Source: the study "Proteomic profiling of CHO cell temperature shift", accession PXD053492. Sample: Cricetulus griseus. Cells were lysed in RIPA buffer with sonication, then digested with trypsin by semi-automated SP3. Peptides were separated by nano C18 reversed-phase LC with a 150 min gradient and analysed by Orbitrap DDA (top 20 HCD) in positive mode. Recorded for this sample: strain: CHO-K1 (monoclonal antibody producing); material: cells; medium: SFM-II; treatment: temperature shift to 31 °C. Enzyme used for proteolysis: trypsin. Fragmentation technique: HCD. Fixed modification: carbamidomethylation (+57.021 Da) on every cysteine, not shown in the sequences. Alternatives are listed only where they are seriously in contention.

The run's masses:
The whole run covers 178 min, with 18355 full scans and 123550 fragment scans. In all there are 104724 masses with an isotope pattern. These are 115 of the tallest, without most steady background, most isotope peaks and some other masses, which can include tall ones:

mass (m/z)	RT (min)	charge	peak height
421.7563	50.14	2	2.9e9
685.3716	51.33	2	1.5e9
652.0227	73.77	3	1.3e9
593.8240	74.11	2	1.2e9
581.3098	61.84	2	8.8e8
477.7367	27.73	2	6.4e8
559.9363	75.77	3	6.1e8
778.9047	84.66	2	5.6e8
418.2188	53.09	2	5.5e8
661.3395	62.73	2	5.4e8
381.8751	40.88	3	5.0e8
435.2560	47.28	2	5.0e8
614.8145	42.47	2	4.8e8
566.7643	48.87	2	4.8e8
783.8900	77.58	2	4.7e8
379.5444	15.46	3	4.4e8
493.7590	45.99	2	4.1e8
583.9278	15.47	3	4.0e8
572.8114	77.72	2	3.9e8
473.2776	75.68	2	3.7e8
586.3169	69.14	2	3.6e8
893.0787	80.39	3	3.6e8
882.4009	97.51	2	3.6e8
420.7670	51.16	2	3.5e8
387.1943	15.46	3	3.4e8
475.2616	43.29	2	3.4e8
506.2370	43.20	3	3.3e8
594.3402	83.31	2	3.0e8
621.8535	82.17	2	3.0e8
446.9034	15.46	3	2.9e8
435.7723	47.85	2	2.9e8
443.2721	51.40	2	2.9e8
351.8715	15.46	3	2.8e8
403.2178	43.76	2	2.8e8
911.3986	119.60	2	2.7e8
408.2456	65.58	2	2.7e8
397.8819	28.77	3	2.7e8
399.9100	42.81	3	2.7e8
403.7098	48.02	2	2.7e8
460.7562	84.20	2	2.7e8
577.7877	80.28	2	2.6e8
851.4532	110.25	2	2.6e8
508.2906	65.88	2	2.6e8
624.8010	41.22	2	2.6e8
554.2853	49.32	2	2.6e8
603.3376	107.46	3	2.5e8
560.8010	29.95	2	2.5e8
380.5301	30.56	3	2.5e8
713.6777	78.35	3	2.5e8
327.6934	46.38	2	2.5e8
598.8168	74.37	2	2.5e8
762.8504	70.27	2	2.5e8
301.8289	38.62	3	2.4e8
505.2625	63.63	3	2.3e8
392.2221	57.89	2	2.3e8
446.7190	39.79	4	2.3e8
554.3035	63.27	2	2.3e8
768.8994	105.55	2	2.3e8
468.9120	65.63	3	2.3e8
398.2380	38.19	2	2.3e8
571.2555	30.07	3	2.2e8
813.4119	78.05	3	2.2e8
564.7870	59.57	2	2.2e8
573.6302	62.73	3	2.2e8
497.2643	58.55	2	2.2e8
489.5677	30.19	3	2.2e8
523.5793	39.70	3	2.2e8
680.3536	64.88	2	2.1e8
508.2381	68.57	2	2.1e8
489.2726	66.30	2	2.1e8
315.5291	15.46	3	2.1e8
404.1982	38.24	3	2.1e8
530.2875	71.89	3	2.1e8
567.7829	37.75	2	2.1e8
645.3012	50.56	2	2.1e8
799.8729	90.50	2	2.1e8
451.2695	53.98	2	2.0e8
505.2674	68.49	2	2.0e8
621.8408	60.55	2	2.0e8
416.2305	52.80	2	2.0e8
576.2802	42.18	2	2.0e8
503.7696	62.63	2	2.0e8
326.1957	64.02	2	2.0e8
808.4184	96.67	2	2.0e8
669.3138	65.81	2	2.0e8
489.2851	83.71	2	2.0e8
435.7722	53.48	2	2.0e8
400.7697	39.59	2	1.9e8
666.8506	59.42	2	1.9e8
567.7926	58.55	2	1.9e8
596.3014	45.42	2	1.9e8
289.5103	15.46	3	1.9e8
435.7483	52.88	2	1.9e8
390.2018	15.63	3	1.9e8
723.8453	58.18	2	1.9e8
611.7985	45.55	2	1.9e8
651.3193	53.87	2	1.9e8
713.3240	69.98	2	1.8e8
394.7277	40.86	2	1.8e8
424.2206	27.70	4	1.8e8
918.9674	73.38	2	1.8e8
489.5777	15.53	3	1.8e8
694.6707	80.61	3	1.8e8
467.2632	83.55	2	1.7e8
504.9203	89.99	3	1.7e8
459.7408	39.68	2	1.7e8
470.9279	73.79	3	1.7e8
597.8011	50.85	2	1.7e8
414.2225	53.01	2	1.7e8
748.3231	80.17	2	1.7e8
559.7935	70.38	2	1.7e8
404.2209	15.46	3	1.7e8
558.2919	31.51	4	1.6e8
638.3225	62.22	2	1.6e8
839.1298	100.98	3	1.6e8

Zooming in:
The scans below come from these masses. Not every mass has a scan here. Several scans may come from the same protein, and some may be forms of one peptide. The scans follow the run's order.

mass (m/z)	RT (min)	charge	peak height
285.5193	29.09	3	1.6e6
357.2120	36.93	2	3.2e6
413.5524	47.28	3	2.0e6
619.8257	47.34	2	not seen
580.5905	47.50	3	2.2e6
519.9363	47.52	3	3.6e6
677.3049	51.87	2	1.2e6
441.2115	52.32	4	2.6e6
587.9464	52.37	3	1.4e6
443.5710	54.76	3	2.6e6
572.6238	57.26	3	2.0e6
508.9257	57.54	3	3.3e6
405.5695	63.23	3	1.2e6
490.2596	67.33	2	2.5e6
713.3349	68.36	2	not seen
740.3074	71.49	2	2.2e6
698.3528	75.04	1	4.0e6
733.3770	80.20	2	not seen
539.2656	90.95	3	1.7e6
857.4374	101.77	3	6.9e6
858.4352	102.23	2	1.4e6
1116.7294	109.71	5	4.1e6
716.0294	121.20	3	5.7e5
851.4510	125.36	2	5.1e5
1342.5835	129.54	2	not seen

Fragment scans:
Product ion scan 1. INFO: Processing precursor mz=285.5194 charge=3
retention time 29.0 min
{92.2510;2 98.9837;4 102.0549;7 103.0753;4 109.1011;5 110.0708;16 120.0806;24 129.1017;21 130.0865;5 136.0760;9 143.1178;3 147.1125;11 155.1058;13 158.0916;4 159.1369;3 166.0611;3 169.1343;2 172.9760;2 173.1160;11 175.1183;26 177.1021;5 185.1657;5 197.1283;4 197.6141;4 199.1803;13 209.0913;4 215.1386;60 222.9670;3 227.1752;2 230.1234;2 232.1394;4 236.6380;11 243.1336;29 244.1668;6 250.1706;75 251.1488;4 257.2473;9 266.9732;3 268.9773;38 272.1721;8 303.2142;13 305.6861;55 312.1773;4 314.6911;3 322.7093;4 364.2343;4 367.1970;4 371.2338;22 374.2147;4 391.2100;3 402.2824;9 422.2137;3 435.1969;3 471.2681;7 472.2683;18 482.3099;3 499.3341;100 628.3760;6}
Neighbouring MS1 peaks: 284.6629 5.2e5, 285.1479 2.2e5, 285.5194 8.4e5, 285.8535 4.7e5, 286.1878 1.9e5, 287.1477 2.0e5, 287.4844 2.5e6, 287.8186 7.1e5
Suggested sequence: LLEPVKR, probability 0.99
Fragment assignments:
175.12  y_1
303.21  y_2
402.28  y_3
499.33  y_4
250.17  y_4++
628.38  y_5
314.69  y_5++
371.23  y_6++
227.18  b_2
158.09  y_1-NH3
482.31  y_4-NH3
305.69  y_5-H2O++
199.18  a_2
169.13  int PV-CO
197.13  int PV
215.14  int LE-CO
243.13  int LE
102.05  imm(E)

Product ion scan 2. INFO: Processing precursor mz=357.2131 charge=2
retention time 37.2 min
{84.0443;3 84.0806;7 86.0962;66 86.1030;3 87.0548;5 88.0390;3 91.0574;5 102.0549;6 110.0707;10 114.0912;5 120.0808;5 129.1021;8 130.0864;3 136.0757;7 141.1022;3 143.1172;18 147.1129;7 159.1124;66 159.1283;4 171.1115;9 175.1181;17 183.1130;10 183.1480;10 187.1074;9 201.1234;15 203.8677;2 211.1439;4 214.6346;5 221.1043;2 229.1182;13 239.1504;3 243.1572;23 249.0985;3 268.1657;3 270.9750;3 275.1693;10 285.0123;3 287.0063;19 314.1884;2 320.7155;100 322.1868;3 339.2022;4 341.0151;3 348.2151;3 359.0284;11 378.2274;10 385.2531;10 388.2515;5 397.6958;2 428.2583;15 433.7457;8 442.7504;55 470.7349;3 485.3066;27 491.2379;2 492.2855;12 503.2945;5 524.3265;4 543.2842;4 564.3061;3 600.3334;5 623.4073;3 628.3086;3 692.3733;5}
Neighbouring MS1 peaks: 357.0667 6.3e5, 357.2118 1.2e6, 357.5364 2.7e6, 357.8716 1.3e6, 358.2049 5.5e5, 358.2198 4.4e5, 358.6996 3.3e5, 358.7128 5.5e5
Suggested sequence: LDPIGAK, probability 0.98
Fragment assignments:
147.11  y_1
275.17  y_3
388.25  y_4
485.31  y_5
243.16  y_5++
600.33  y_6
229.12  b_2
129.10  y_1-H2O
130.09  y_1-NH3
201.12  a_2
268.17  int PIG
339.20  int PIGA
84.08  imm(K-NH3)
86.10  imm(L/I)
88.04  imm(D)

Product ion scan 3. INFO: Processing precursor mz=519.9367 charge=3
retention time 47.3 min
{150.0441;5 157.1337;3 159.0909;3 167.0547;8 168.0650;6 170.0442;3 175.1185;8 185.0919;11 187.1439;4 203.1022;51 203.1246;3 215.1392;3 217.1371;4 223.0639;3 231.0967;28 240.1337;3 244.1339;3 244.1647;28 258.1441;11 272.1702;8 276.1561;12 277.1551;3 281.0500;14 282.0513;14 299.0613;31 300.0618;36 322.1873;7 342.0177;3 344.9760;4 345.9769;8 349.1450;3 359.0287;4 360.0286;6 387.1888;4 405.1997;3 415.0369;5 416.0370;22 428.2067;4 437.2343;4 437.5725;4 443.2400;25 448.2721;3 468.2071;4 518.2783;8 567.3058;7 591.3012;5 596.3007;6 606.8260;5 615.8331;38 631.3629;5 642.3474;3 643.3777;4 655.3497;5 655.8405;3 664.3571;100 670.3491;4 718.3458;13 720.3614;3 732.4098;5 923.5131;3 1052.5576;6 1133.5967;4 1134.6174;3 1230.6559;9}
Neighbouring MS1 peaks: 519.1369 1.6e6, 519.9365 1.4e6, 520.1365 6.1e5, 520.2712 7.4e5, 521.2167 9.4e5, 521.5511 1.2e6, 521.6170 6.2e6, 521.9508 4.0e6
Suggested sequence: TEPPSADKTLLEEK, probability 0.99
Fragment assignments:
276.16  y_2
405.20  y_3
203.10  y_3++
518.28  y_4
631.36  y_5
732.41  y_6
1133.60  y_10
567.31  y_10++
1230.66  y_11
615.83  y_11++
664.36  y_12++
443.24  y_12+++
231.10  b_2
258.14  y_2-H2O
387.19  y_3-H2O
606.83  y_11-H2O++
655.35  y_12-H2O++
655.84  y_12-NH3++
720.36  y_13-NH3++
185.09  int PS
187.14  int TL-CO
215.14  int TL
468.21  int PPSAD
596.30  int PPSADK

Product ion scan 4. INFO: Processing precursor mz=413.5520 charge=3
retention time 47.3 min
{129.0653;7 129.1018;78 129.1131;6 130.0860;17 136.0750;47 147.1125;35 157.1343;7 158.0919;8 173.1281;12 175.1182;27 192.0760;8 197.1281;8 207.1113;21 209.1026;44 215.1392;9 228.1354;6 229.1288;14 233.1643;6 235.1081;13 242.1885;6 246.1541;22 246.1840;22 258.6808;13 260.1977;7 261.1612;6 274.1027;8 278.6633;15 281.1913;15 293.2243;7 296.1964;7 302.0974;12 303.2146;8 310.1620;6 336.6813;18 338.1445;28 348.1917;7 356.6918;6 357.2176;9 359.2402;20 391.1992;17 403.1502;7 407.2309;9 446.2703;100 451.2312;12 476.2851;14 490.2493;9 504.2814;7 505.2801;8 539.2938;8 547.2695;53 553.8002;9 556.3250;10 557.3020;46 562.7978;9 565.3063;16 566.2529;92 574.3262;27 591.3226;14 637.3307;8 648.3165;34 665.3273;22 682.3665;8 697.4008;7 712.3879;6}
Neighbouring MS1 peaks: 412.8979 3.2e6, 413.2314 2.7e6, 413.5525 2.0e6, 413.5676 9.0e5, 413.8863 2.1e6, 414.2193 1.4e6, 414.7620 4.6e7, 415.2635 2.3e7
Suggested sequence: AHEIDVQSIAR, probability 0.99
Fragment assignments:
175.12  y_1
246.15  y_2
359.24  y_3
446.27  y_4
574.33  y_5
209.10  b_2
338.14  b_3
451.23  b_4
566.25  b_5
665.33  b_6
158.09  y_1-NH3
229.13  y_2-NH3
556.33  y_5-H2O
557.30  y_5-NH3
278.66  y_5-H2O++
637.33  a_6
228.14  int VQ
129.11  imm(R)

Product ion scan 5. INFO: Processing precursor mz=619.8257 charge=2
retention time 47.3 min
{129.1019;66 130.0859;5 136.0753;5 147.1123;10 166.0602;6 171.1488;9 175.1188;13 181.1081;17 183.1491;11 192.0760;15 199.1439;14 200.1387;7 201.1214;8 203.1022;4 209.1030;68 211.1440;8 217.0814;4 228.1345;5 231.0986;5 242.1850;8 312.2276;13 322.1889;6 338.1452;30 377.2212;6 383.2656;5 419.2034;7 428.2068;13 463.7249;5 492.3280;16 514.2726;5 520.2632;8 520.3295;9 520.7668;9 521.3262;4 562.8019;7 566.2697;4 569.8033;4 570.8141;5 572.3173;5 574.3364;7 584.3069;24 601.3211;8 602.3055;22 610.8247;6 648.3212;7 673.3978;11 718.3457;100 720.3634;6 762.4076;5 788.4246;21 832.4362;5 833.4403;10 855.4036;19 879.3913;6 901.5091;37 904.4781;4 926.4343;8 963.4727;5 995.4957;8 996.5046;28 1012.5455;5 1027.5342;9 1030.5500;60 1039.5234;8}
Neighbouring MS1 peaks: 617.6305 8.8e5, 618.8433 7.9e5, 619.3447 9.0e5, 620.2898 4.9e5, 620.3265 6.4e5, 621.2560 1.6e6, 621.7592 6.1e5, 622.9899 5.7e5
The same neutral mass as scan 4, in a different charge state and at about the same time. The peaks in common include scan 4's b_2, b_3 and y_1.
Suggested sequence: AHEIDVQSIAR, probability 0.99
Fragment assignments:
175.12  y_1
673.40  y_6
788.42  y_7
901.51  y_8
1030.55  y_9
584.31  y_10++
209.10  b_2
338.15  b_3
1012.55  y_9-H2O
181.11  a_2
610.82  p-H2O++

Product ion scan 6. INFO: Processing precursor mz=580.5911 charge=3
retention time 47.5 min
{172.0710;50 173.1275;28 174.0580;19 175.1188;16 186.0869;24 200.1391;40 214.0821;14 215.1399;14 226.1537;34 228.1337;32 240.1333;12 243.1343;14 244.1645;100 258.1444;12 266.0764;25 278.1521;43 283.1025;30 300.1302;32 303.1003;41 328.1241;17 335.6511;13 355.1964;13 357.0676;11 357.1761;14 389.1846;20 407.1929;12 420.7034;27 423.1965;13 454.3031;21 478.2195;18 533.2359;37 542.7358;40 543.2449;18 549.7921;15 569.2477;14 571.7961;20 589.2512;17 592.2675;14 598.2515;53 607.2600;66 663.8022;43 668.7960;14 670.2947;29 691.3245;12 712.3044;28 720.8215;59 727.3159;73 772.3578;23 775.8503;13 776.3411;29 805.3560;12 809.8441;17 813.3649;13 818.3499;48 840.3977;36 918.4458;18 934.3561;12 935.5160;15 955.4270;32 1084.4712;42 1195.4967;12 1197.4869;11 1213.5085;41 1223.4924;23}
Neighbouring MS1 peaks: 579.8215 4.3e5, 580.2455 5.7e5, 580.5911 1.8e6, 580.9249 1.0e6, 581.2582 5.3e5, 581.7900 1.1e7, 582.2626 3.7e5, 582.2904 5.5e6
Suggested sequence: NGQNLEEDLGHCEPK, probability 0.99
Fragment assignments:
244.16  y_2
533.24  y_4
670.29  y_5
335.65  y_5++
727.32  y_6
840.40  y_7
420.70  y_7++
955.43  y_8
478.22  y_8++
1084.47  y_9
542.74  y_9++
1213.51  y_10
607.26  y_10++
663.80  y_11++
720.82  y_12++
813.36  y_14++
172.07  b_2
300.13  b_3
226.15  y_2-H2O
355.20  y_3-H2O
1195.50  y_10-H2O
598.25  y_10-H2O++
712.30  y_12-NH3++
775.85  y_13-H2O++
776.34  y_13-NH3++
283.10  b_3-NH3
186.09  int GQ
200.14  int NL-CO
215.14  int LE-CO
228.13  int NL
243.13  int LE
357.18  int NLE
423.20  int DLGH

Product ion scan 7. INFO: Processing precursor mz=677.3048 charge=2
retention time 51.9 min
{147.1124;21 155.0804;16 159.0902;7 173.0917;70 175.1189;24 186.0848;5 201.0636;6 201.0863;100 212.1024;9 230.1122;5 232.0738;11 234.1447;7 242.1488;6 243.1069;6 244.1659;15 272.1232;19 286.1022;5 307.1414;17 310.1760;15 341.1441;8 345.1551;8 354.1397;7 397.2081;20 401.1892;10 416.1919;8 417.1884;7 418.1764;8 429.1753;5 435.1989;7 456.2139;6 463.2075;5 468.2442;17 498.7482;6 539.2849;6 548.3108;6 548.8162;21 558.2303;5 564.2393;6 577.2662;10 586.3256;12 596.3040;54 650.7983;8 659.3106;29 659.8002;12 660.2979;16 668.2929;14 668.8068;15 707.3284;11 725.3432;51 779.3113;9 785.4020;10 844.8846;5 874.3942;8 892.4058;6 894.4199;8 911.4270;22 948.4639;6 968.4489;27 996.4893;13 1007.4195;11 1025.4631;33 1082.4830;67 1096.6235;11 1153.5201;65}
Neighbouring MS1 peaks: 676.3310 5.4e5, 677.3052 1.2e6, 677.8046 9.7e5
Suggested sequence: AEAGGGWEGAASYK, probability 0.99
Fragment assignments:
147.11  y_1
310.18  y_2
397.21  y_3
468.24  y_4
539.28  y_5
596.30  y_6
725.34  y_7
911.43  y_8
456.21  y_8++
968.45  y_9
1025.46  y_10
1082.48  y_11
1153.52  y_12
577.27  y_12++
201.09  b_2
272.12  b_3
707.33  y_7-H2O
173.09  a_2
668.29  p-H2O++
186.08  int AGG
212.10  int AAS-H2O
230.11  int AAS
243.11  int AGGG
159.09  imm(W)

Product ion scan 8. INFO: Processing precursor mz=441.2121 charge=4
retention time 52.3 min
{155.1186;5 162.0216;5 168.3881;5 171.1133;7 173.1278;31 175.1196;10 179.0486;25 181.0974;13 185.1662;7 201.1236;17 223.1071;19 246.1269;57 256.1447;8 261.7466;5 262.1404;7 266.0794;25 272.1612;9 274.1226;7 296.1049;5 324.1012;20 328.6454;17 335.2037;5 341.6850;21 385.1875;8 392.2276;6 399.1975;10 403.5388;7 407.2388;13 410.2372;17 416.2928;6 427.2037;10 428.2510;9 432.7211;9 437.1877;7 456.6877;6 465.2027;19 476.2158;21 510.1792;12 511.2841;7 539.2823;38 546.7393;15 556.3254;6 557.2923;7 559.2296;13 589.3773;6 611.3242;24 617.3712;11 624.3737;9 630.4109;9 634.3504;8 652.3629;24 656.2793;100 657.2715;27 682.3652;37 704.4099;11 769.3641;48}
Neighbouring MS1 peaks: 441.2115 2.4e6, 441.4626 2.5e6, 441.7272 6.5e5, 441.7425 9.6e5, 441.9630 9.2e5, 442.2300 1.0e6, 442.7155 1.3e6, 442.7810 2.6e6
Suggested sequence: ELKGELYCLPCHDK, probability 0.99
Fragment assignments:
262.14  y_2
399.20  y_3
559.23  y_4
656.28  y_5
328.65  y_5++
769.36  y_6
385.19  y_6++
465.20  y_7++
546.74  y_8++
428.25  b_4
557.29  b_5
456.69  y_7-NH3++
410.24  b_4-H2O
539.28  b_5-H2O
652.36  b_6-H2O
437.19  int LYC
510.18  int PCHD

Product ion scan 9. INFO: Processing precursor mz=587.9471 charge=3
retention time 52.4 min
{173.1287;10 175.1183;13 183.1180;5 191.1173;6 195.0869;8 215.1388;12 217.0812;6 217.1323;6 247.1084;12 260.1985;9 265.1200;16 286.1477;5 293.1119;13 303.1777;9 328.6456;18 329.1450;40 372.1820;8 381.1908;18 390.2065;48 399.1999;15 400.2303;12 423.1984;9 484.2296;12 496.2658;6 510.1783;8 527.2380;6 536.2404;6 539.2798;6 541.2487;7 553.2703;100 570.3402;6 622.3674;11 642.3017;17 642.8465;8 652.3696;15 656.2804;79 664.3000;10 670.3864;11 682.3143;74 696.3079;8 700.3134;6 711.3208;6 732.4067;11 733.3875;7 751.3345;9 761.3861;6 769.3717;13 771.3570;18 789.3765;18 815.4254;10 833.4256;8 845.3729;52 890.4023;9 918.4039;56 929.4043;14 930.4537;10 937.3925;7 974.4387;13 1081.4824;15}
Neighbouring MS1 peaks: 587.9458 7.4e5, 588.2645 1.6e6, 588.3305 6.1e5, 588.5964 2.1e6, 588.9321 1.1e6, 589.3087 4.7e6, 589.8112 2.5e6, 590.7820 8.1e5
The same neutral mass as scan 8, at another charge and at about the same time. The peaks in common include scan 8's y_3, y_5, y_5++ and y_6.
Suggested sequence: ELKGELYCLPCHDK, probability 0.90
Fragment assignments:
399.20  y_3
656.28  y_5
328.65  y_5++
769.37  y_6
929.40  y_7
696.31  y_11++
670.39  b_6
833.43  b_7
682.31  b_11++
381.19  y_3-H2O
539.28  b_5-H2O
652.37  b_6-H2O
815.43  b_7-H2O
215.14  a_2
510.18  int PCHD
Probable second peptide in the scan: FAQHGTFEYEYSQR (3+, m/z 588.26): y_1 175.12, y_2 303.18, b_4 484.23, y_4 553.27, b_6 642.30, b_9 1081.48

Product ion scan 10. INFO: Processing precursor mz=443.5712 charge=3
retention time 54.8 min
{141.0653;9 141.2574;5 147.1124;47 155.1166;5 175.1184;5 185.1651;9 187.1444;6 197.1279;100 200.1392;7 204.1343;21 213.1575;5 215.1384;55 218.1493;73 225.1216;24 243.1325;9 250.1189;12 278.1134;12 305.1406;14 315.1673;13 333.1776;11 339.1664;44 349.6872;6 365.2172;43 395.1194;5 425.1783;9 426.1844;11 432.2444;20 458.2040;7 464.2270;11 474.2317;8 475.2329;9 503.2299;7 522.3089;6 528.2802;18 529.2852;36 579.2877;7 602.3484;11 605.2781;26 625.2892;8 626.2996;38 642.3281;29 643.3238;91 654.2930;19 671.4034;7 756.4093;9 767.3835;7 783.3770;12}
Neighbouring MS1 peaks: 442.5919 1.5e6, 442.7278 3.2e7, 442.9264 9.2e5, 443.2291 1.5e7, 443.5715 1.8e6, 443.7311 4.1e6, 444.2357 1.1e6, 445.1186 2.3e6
Suggested sequence: unknown

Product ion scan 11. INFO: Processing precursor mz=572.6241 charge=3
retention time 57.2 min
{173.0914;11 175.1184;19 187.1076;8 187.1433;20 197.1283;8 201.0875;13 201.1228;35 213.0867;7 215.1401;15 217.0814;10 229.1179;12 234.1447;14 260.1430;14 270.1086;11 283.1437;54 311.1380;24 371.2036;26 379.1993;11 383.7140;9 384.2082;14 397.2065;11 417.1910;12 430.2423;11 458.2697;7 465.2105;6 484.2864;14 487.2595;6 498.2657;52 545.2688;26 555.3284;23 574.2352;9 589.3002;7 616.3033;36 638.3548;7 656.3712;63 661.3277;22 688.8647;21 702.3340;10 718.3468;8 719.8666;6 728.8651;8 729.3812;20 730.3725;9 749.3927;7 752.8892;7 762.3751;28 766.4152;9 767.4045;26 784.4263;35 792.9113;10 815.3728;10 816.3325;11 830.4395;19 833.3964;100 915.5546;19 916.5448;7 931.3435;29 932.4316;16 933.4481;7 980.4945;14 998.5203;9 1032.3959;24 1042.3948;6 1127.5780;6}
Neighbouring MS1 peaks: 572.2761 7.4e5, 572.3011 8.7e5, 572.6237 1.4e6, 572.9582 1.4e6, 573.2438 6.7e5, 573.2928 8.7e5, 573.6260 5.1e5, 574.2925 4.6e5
Suggested sequence: MKTDLEDVQTALHSK, probability 0.99
Fragment assignments:
234.14  y_2
371.20  y_3
484.29  y_4
555.33  y_5
656.37  y_6
784.43  y_7
998.52  y_9
1127.58  y_10
728.87  y_13++
792.91  y_14++
260.14  b_2
589.30  b_5
718.35  b_6
417.19  b_7++
932.43  b_8
638.35  y_6-H2O
766.42  y_7-H2O
767.40  y_7-NH3
383.71  y_7-H2O++
384.21  y_7-NH3++
719.87  y_13-H2O++
815.37  b_7-H2O
816.33  b_7-NH3

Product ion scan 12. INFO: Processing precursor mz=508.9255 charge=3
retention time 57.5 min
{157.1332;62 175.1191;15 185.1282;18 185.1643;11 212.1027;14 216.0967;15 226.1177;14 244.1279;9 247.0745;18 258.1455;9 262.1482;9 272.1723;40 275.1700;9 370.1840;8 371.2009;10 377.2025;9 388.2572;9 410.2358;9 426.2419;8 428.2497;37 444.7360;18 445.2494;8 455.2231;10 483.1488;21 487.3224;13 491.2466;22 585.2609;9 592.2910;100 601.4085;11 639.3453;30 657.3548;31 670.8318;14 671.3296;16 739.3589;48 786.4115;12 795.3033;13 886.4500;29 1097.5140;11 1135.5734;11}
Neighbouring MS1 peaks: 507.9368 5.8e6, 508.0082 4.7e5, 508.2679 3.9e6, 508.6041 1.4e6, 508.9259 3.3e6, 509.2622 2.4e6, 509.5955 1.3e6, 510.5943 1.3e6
Suggested sequence: ALKDPNFFTNTEK, probability 0.99
Fragment assignments:
377.20  y_3
491.25  y_4
592.29  y_5
739.36  y_6
370.18  y_6++
1097.51  y_9
670.83  y_11++
185.13  b_2
428.25  b_4
639.35  b_6
786.41  b_7
258.15  y_2-H2O
410.24  b_4-H2O
157.13  a_2
212.10  int PN
216.10  int TN
244.13  int KD
455.22  int KDPN
671.33  y_11++ iso1

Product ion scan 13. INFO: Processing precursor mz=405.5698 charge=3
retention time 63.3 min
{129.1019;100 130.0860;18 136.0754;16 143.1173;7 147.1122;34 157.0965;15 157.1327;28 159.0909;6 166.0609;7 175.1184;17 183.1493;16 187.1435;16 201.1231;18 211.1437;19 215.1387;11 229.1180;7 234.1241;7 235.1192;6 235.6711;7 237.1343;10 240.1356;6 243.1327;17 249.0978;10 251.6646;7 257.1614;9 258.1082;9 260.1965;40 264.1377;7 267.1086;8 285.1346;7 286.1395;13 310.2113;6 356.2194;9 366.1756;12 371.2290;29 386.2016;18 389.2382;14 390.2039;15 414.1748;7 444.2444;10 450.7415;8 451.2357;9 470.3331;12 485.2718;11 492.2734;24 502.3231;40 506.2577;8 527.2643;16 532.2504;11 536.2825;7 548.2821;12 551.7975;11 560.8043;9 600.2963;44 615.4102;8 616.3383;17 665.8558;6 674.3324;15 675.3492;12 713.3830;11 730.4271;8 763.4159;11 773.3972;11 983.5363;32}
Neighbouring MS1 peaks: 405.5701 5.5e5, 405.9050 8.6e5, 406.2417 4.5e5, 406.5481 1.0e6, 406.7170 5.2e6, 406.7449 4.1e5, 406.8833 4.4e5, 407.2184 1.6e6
Suggested sequence: KQEVDILELK, probability 0.99
Fragment assignments:
147.11  y_1
260.20  y_2
389.24  y_3
502.32  y_4
251.66  y_4++
615.41  y_5
730.43  y_6
257.16  b_2
386.20  b_3
485.27  b_4
600.30  b_5
713.38  b_6
129.10  y_1-H2O
130.09  y_1-NH3
371.23  y_3-H2O
240.14  b_2-NH3
356.22  int ILE

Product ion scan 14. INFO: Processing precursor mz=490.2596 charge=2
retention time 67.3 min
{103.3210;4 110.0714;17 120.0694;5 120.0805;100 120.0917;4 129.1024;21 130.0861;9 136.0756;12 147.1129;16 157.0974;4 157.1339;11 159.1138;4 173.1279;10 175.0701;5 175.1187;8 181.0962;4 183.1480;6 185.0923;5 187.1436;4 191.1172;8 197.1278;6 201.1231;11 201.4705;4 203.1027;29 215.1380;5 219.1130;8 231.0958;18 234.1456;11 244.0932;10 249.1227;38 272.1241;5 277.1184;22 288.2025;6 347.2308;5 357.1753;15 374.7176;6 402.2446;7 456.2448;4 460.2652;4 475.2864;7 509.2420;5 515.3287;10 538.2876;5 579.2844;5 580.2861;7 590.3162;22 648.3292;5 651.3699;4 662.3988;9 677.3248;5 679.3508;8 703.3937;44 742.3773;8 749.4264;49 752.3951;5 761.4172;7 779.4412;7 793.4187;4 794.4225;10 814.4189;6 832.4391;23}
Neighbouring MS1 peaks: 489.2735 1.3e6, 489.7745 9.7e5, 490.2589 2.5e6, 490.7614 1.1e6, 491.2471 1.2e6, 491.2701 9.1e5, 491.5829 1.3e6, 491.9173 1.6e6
Suggested sequence: FEIDQLSK, probability 0.99
Fragment assignments:
147.11  y_1
234.15  y_2
347.23  y_3
475.29  y_4
590.32  y_5
703.39  y_6
832.44  y_7
277.12  b_2
129.10  y_1-H2O
130.09  y_1-NH3
814.42  y_7-H2O
249.12  a_2
173.13  int LS-CO
201.12  int LS
244.09  int DQ
357.18  int IDQ
120.08  imm(F)

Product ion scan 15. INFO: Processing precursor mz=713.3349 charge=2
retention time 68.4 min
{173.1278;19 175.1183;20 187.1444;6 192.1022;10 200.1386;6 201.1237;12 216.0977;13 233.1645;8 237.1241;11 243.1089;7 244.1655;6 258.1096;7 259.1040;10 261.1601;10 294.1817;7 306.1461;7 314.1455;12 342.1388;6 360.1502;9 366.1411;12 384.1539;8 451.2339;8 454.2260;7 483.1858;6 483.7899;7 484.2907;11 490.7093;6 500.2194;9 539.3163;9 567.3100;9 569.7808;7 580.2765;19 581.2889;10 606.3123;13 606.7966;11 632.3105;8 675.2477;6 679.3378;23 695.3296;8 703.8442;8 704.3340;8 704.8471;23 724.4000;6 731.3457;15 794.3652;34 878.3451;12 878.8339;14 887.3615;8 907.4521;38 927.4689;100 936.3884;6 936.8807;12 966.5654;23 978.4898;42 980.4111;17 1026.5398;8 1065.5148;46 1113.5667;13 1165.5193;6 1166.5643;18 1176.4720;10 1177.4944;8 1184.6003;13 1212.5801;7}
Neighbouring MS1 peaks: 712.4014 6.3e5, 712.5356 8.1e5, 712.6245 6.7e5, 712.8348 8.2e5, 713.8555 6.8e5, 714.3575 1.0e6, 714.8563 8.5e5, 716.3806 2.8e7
Suggested sequence: SGNTSALDVEFER via the M+1 peak, probability 0.99
Fragment assignments:
175.12  y_1
451.23  y_3
580.28  y_4
679.34  y_5
794.37  y_6
907.45  y_7
454.23  y_7++
978.49  y_8
1065.51  y_9
1166.56  y_10
259.10  b_3
360.15  b_4
342.14  b_4-H2O
704.33  p-NH3++

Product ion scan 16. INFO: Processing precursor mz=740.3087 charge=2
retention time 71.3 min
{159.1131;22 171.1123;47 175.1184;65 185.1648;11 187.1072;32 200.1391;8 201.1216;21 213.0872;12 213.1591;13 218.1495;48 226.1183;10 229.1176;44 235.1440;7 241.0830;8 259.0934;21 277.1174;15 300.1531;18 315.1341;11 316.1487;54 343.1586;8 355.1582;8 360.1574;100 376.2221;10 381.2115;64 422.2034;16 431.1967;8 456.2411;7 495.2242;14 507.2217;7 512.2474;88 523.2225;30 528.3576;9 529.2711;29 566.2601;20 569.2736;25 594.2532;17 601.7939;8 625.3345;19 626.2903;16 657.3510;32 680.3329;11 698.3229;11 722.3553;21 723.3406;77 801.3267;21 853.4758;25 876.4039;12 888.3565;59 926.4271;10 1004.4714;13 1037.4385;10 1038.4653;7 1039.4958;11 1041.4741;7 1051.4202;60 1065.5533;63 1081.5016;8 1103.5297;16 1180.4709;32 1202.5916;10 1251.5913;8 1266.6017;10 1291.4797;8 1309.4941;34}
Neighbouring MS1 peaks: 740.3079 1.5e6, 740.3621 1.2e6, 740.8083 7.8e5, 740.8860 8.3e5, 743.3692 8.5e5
Suggested sequence: unassigned

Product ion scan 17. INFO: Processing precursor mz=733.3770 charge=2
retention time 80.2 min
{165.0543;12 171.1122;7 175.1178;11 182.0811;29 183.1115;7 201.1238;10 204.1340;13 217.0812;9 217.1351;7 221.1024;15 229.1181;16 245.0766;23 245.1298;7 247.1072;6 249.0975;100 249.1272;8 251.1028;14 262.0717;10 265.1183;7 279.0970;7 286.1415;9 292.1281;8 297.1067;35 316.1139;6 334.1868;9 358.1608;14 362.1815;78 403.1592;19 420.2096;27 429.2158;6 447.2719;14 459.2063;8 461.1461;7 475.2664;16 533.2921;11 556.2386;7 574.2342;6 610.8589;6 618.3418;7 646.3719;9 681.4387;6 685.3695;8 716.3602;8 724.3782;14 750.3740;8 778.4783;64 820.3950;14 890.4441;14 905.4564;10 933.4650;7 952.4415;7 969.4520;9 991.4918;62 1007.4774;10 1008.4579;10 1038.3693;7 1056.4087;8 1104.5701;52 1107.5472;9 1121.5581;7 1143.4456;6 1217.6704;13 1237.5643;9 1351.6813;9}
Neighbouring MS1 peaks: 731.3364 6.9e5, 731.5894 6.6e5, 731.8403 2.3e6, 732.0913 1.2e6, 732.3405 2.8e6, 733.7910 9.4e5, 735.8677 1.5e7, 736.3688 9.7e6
Suggested sequence: [Gln->pyro-Glu]-QHIISEELISEGK, probability 0.99
Fragment assignments:
204.13  y_2
420.21  y_4
533.29  y_5
646.37  y_6
991.49  y_9
1104.57  y_10
1217.67  y_11
249.10  b_2
362.18  b_3
475.27  b_4
933.47  b_8
221.10  a_2
334.19  a_3
447.27  a_4
724.38  p-H2O++
183.11  int IS-H2O
201.12  int IS
217.08  int SE
459.21  int ISEE

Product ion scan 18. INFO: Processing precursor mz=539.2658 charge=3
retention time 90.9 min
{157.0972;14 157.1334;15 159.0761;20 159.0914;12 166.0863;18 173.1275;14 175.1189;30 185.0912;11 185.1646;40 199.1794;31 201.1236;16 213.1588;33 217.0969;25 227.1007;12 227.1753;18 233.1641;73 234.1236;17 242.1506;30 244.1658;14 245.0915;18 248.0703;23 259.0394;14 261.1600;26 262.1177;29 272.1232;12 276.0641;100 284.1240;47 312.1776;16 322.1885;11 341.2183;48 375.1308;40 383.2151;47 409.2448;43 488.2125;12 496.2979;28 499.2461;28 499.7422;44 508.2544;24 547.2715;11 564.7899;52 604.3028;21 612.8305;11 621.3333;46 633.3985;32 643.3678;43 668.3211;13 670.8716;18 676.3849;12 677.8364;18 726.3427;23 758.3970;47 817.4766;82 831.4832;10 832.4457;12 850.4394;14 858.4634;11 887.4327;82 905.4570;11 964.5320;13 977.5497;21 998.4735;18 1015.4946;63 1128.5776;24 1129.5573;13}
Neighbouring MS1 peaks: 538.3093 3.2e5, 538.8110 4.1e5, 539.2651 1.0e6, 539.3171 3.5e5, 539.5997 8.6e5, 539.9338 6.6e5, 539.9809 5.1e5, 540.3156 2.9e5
Suggested sequence: DCVLLQEDFLAHR, probability 0.99
Fragment assignments:
175.12  y_1
312.18  y_2
383.22  y_3
496.30  y_4
643.37  y_5
322.19  y_5++
758.40  y_6
887.43  y_7
1015.49  y_8
508.25  y_8++
1128.58  y_9
564.79  y_9++
621.33  y_10++
670.87  y_11++
276.06  b_2
375.13  b_3
488.21  b_4
998.47  y_8-NH3
499.25  y_8-H2O++
499.74  y_8-NH3++
612.83  y_10-NH3++
248.07  a_2
185.16  int VL-CO
199.18  int LL-CO
213.16  int VL
227.18  int LL
233.16  int FL-CO
242.15  int LQ
261.16  int FL

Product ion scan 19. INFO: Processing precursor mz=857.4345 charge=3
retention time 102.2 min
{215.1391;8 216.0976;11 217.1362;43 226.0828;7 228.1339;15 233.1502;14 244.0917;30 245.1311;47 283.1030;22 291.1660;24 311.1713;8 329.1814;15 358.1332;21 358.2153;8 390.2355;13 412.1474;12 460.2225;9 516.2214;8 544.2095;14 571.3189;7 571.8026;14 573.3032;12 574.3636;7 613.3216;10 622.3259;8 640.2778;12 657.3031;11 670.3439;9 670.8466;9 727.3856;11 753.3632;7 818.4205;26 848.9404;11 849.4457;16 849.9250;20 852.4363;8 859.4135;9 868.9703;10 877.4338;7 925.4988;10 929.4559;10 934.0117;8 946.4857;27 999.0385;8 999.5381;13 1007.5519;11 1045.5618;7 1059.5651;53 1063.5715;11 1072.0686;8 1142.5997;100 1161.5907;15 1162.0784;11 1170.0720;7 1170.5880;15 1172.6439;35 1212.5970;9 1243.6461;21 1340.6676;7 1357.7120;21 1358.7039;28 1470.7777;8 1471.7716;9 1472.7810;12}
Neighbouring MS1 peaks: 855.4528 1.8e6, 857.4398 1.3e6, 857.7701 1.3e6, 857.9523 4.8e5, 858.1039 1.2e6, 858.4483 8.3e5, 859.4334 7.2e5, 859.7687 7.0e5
Suggested sequence: LESQQLRDQNWLLQSQLDEVK, probability 0.90
Fragment assignments:
818.42  y_7
946.49  y_8
1059.57  y_9
1172.64  y_10
1472.78  y_12
1212.60  b_10
929.46  y_8-NH3
849.93  y_14-NH3++
215.14  a_2

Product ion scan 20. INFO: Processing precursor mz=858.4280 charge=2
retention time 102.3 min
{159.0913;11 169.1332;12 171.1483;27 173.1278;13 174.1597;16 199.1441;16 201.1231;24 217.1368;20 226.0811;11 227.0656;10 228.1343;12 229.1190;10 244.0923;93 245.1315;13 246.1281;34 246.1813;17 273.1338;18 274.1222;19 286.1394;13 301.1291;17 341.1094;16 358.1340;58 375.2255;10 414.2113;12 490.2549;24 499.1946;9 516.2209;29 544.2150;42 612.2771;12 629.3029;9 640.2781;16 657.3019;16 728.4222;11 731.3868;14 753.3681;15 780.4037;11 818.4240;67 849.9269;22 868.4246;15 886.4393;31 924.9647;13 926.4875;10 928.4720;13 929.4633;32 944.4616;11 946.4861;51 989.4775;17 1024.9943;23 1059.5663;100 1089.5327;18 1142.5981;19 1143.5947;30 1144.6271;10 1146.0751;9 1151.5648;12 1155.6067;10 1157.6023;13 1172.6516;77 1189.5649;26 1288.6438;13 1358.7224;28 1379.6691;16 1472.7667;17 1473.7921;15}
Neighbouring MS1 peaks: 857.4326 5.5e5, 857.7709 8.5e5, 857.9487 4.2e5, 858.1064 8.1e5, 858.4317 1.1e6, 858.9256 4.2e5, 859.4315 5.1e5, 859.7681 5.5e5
Relative to scan 19, the neutral mass is about 854.44 Da lighter. Shared peaks include that scan's y_7, y_8, y_9, y_10 and y_12.
Suggested sequence: DQNWLLQSQLDEVK, probability 0.99
Fragment assignments:
246.18  y_2
375.23  y_3
490.25  y_4
731.39  y_6
818.42  y_7
946.49  y_8
1059.57  y_9
1172.65  y_10
1358.72  y_11
1472.77  y_12
244.09  b_2
358.13  b_3
544.22  b_4
657.30  b_5
928.47  y_8-H2O
929.46  y_8-NH3
1155.61  y_10-NH3
226.08  b_2-H2O
227.07  b_2-NH3
341.11  b_3-NH3
640.28  b_5-NH3
753.37  b_6-NH3
516.22  a_4
629.30  a_5
849.93  p-NH3++
201.12  int LD-CO
229.12  int LD
273.13  int NW-CO
301.13  int NW
414.21  int NWL
159.09  imm(W)

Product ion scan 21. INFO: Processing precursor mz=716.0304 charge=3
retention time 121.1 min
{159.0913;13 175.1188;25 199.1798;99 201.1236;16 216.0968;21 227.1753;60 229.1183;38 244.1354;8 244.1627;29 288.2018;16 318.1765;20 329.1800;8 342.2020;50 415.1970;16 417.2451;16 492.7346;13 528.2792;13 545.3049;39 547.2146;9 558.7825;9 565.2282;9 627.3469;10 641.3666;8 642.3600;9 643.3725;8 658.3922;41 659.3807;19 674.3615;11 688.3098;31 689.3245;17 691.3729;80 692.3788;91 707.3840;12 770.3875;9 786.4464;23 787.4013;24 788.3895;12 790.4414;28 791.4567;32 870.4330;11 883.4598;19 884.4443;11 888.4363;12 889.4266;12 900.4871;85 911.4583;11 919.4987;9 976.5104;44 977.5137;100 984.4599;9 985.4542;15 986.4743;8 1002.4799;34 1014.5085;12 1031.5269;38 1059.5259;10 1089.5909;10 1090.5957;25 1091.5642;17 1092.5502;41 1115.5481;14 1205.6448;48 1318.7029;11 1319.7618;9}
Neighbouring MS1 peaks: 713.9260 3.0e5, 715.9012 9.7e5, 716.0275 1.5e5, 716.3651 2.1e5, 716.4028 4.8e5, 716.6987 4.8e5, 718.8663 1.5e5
Suggested sequence: DSDKELVTNLMNQIQELR, probability 0.99
Fragment assignments:
175.12  y_1
288.20  y_2
417.25  y_3
545.30  y_4
658.39  y_5
786.45  y_6
900.49  y_7
1031.53  y_8
688.31  b_6
888.44  b_8
1002.48  b_9
1115.55  b_10
986.47  b_17++
528.28  y_4-NH3
641.37  y_5-NH3
883.46  y_7-NH3
1014.51  y_8-NH3
870.43  b_8-H2O
984.46  b_9-H2O
985.45  b_9-NH3
492.73  b_9-H2O++
329.18  int TNL
Probable second peptide in the scan: IDLLGEFQSALPK (2+, m/z 715.90): b_2 229.12, b_3 342.20, y_6 643.37, y_7 790.44, y_9 976.51, y_10 1089.59

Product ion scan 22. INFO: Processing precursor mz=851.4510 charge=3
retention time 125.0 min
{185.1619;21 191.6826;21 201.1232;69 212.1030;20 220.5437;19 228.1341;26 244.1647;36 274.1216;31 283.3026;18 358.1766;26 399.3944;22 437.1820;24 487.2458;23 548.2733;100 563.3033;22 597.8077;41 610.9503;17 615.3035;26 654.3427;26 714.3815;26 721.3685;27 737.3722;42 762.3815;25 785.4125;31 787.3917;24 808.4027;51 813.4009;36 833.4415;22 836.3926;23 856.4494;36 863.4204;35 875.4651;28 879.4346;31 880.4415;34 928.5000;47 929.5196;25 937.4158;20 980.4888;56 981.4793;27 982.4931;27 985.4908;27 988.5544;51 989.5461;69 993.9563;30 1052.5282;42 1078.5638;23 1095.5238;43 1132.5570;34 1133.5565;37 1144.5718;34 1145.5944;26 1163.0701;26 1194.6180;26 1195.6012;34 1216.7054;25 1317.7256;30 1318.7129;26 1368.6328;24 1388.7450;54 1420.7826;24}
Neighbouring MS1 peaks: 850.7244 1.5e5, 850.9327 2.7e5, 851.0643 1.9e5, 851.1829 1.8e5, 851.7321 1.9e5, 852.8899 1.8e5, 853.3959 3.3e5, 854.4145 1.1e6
Suggested sequence: RLEEGDLPNAVLLFEAAVQQDPK, probability 0.99
Fragment assignments:
244.16  y_2
487.25  y_4
615.30  y_5
714.38  y_6
785.41  y_7
856.45  y_8
985.49  y_9
1132.56  y_10
813.40  b_7
1095.52  b_10
548.27  b_10++
1194.62  b_11
597.81  b_11++
654.34  b_12++
1420.78  b_13
1133.56  y_21-NH3++
875.47  b_16-H2O++
Probable second peptide in the scan: LCYVALDFEQEMATAASSSSLEK (3+, m/z 850.73): b_2 274.12, b_3 437.18, y_5 563.30, y_8 808.40, y_9 879.43, y_10 980.49

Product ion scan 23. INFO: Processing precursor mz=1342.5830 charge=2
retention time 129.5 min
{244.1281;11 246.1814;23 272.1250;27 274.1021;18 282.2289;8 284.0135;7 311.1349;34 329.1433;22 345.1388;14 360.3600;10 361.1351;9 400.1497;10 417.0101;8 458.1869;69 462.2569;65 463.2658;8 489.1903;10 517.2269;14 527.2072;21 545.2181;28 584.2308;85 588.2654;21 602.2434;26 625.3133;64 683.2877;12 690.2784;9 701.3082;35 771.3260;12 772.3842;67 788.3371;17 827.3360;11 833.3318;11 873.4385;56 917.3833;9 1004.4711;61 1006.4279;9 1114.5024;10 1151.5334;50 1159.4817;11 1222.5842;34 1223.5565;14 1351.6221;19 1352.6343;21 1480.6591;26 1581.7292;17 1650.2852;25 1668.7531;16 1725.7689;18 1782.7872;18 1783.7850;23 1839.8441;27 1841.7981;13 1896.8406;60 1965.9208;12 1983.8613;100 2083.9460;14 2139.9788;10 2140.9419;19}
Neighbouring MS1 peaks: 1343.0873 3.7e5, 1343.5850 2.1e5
Suggested sequence: [Acetyl]-AASGESGVSGGGGSTEEAFMTFYSEVK, probability 0.99
Fragment assignments:
246.18  y_2
462.26  y_4
625.31  y_5
772.38  y_6
873.44  y_7
1004.47  y_8
1151.53  y_9
1222.58  y_10
1351.62  y_11
1480.66  y_12
1581.73  y_13
1668.75  y_14
1725.77  y_15
1782.79  y_16
1839.84  y_17
1896.84  y_18
1983.86  y_19
2139.98  y_21
272.13  b_3
329.14  b_4
458.19  b_5
545.22  b_6
602.24  b_7
701.31  b_8
788.34  b_9
311.13  b_4-H2O
527.21  b_6-H2O
584.23  b_7-H2O
683.29  b_8-H2O
244.13  a_3
517.23  a_6
274.10  int SGE
345.14  int ASGE
361.14  int SGES
1352.63  y_11 iso1
1783.79  y_16 iso1

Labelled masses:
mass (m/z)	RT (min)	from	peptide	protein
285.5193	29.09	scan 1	LLEPVKR	Kif15
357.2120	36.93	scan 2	LDPIGAK	GrpE protein homolog (G3GWC4)
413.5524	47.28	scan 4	AHEIDVQSIAR	Kif15
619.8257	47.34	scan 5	AHEIDVQSIAR	Kif15
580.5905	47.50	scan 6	NGQNLEEDLGHCEPK	GrpE protein homolog (G3GWC4)
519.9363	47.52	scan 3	TEPPSADKTLLEEK	GrpE protein homolog (G3GWC4)
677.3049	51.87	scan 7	AEAGGGWEGAASYK	Wbp2
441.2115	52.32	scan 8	ELKGELYCLPCHDK	LIM and senescent cell antigen-like-containing domain protein (G3HJ13)
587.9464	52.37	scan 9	ELKGELYCLPCHDK	LIM and senescent cell antigen-like-containing domain protein (G3HJ13)
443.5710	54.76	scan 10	not assigned	-
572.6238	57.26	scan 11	MKTDLEDVQTALHSK	Kif15
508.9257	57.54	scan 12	ALKDPNFFTNTEK	Kif15
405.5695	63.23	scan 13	KQEVDILELK	Kif15
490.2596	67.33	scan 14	FEIDQLSK	Kif15
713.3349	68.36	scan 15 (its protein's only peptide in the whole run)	SGNTSALDVEFER via the M+1 peak	PEX5 (rests on one peptide)
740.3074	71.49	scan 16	not assigned	-
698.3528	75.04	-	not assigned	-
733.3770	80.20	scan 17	[Gln->pyro-Glu]-QHIISEELISEGK	Nudt5
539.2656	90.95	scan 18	DCVLLQEDFLAHR	RIKEN cDNA 2510039O18 gene (A0A8C2MN60)
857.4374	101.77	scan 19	LESQQLRDQNWLLQSQLDEVK	Kif15
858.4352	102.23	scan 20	DQNWLLQSQLDEVK	Kif15
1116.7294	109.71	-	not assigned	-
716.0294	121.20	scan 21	DSDKELVTNLMNQIQELR	Kif15
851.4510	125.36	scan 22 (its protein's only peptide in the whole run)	RLEEGDLPNAVLLFEAAVQQDPK	PEX5 (rests on one peptide)
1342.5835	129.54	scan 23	[Acetyl]-AASGESGVSGGGGSTEEAFMTFYSEVK	Dnajc8

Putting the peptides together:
- Scans 1, 4, 5, 11, 12, 13, 14, 19, 20 and 21: 9 peptides of Kinesin-like protein KIF15 (Kif15, A0A8C2QL71). These scans cover residues 529-546, 571-583, 876-883, 978-995, 1035-1044, 1206-1226 and 1267-1281 of its 1389 residues.
- Scans 2, 3 and 6: 3 peptides of GrpE protein homolog (I79_002045, G3GWC4). These scans cover residues 90-118 and 217-223 of its 271 residues.
- Scans 15 and 22: 2 peptides of Peroxisomal targeting signal 1 receptor (PEX5, Q920N5). These scans cover residues 265-277 and 346-368 of its 640 residues.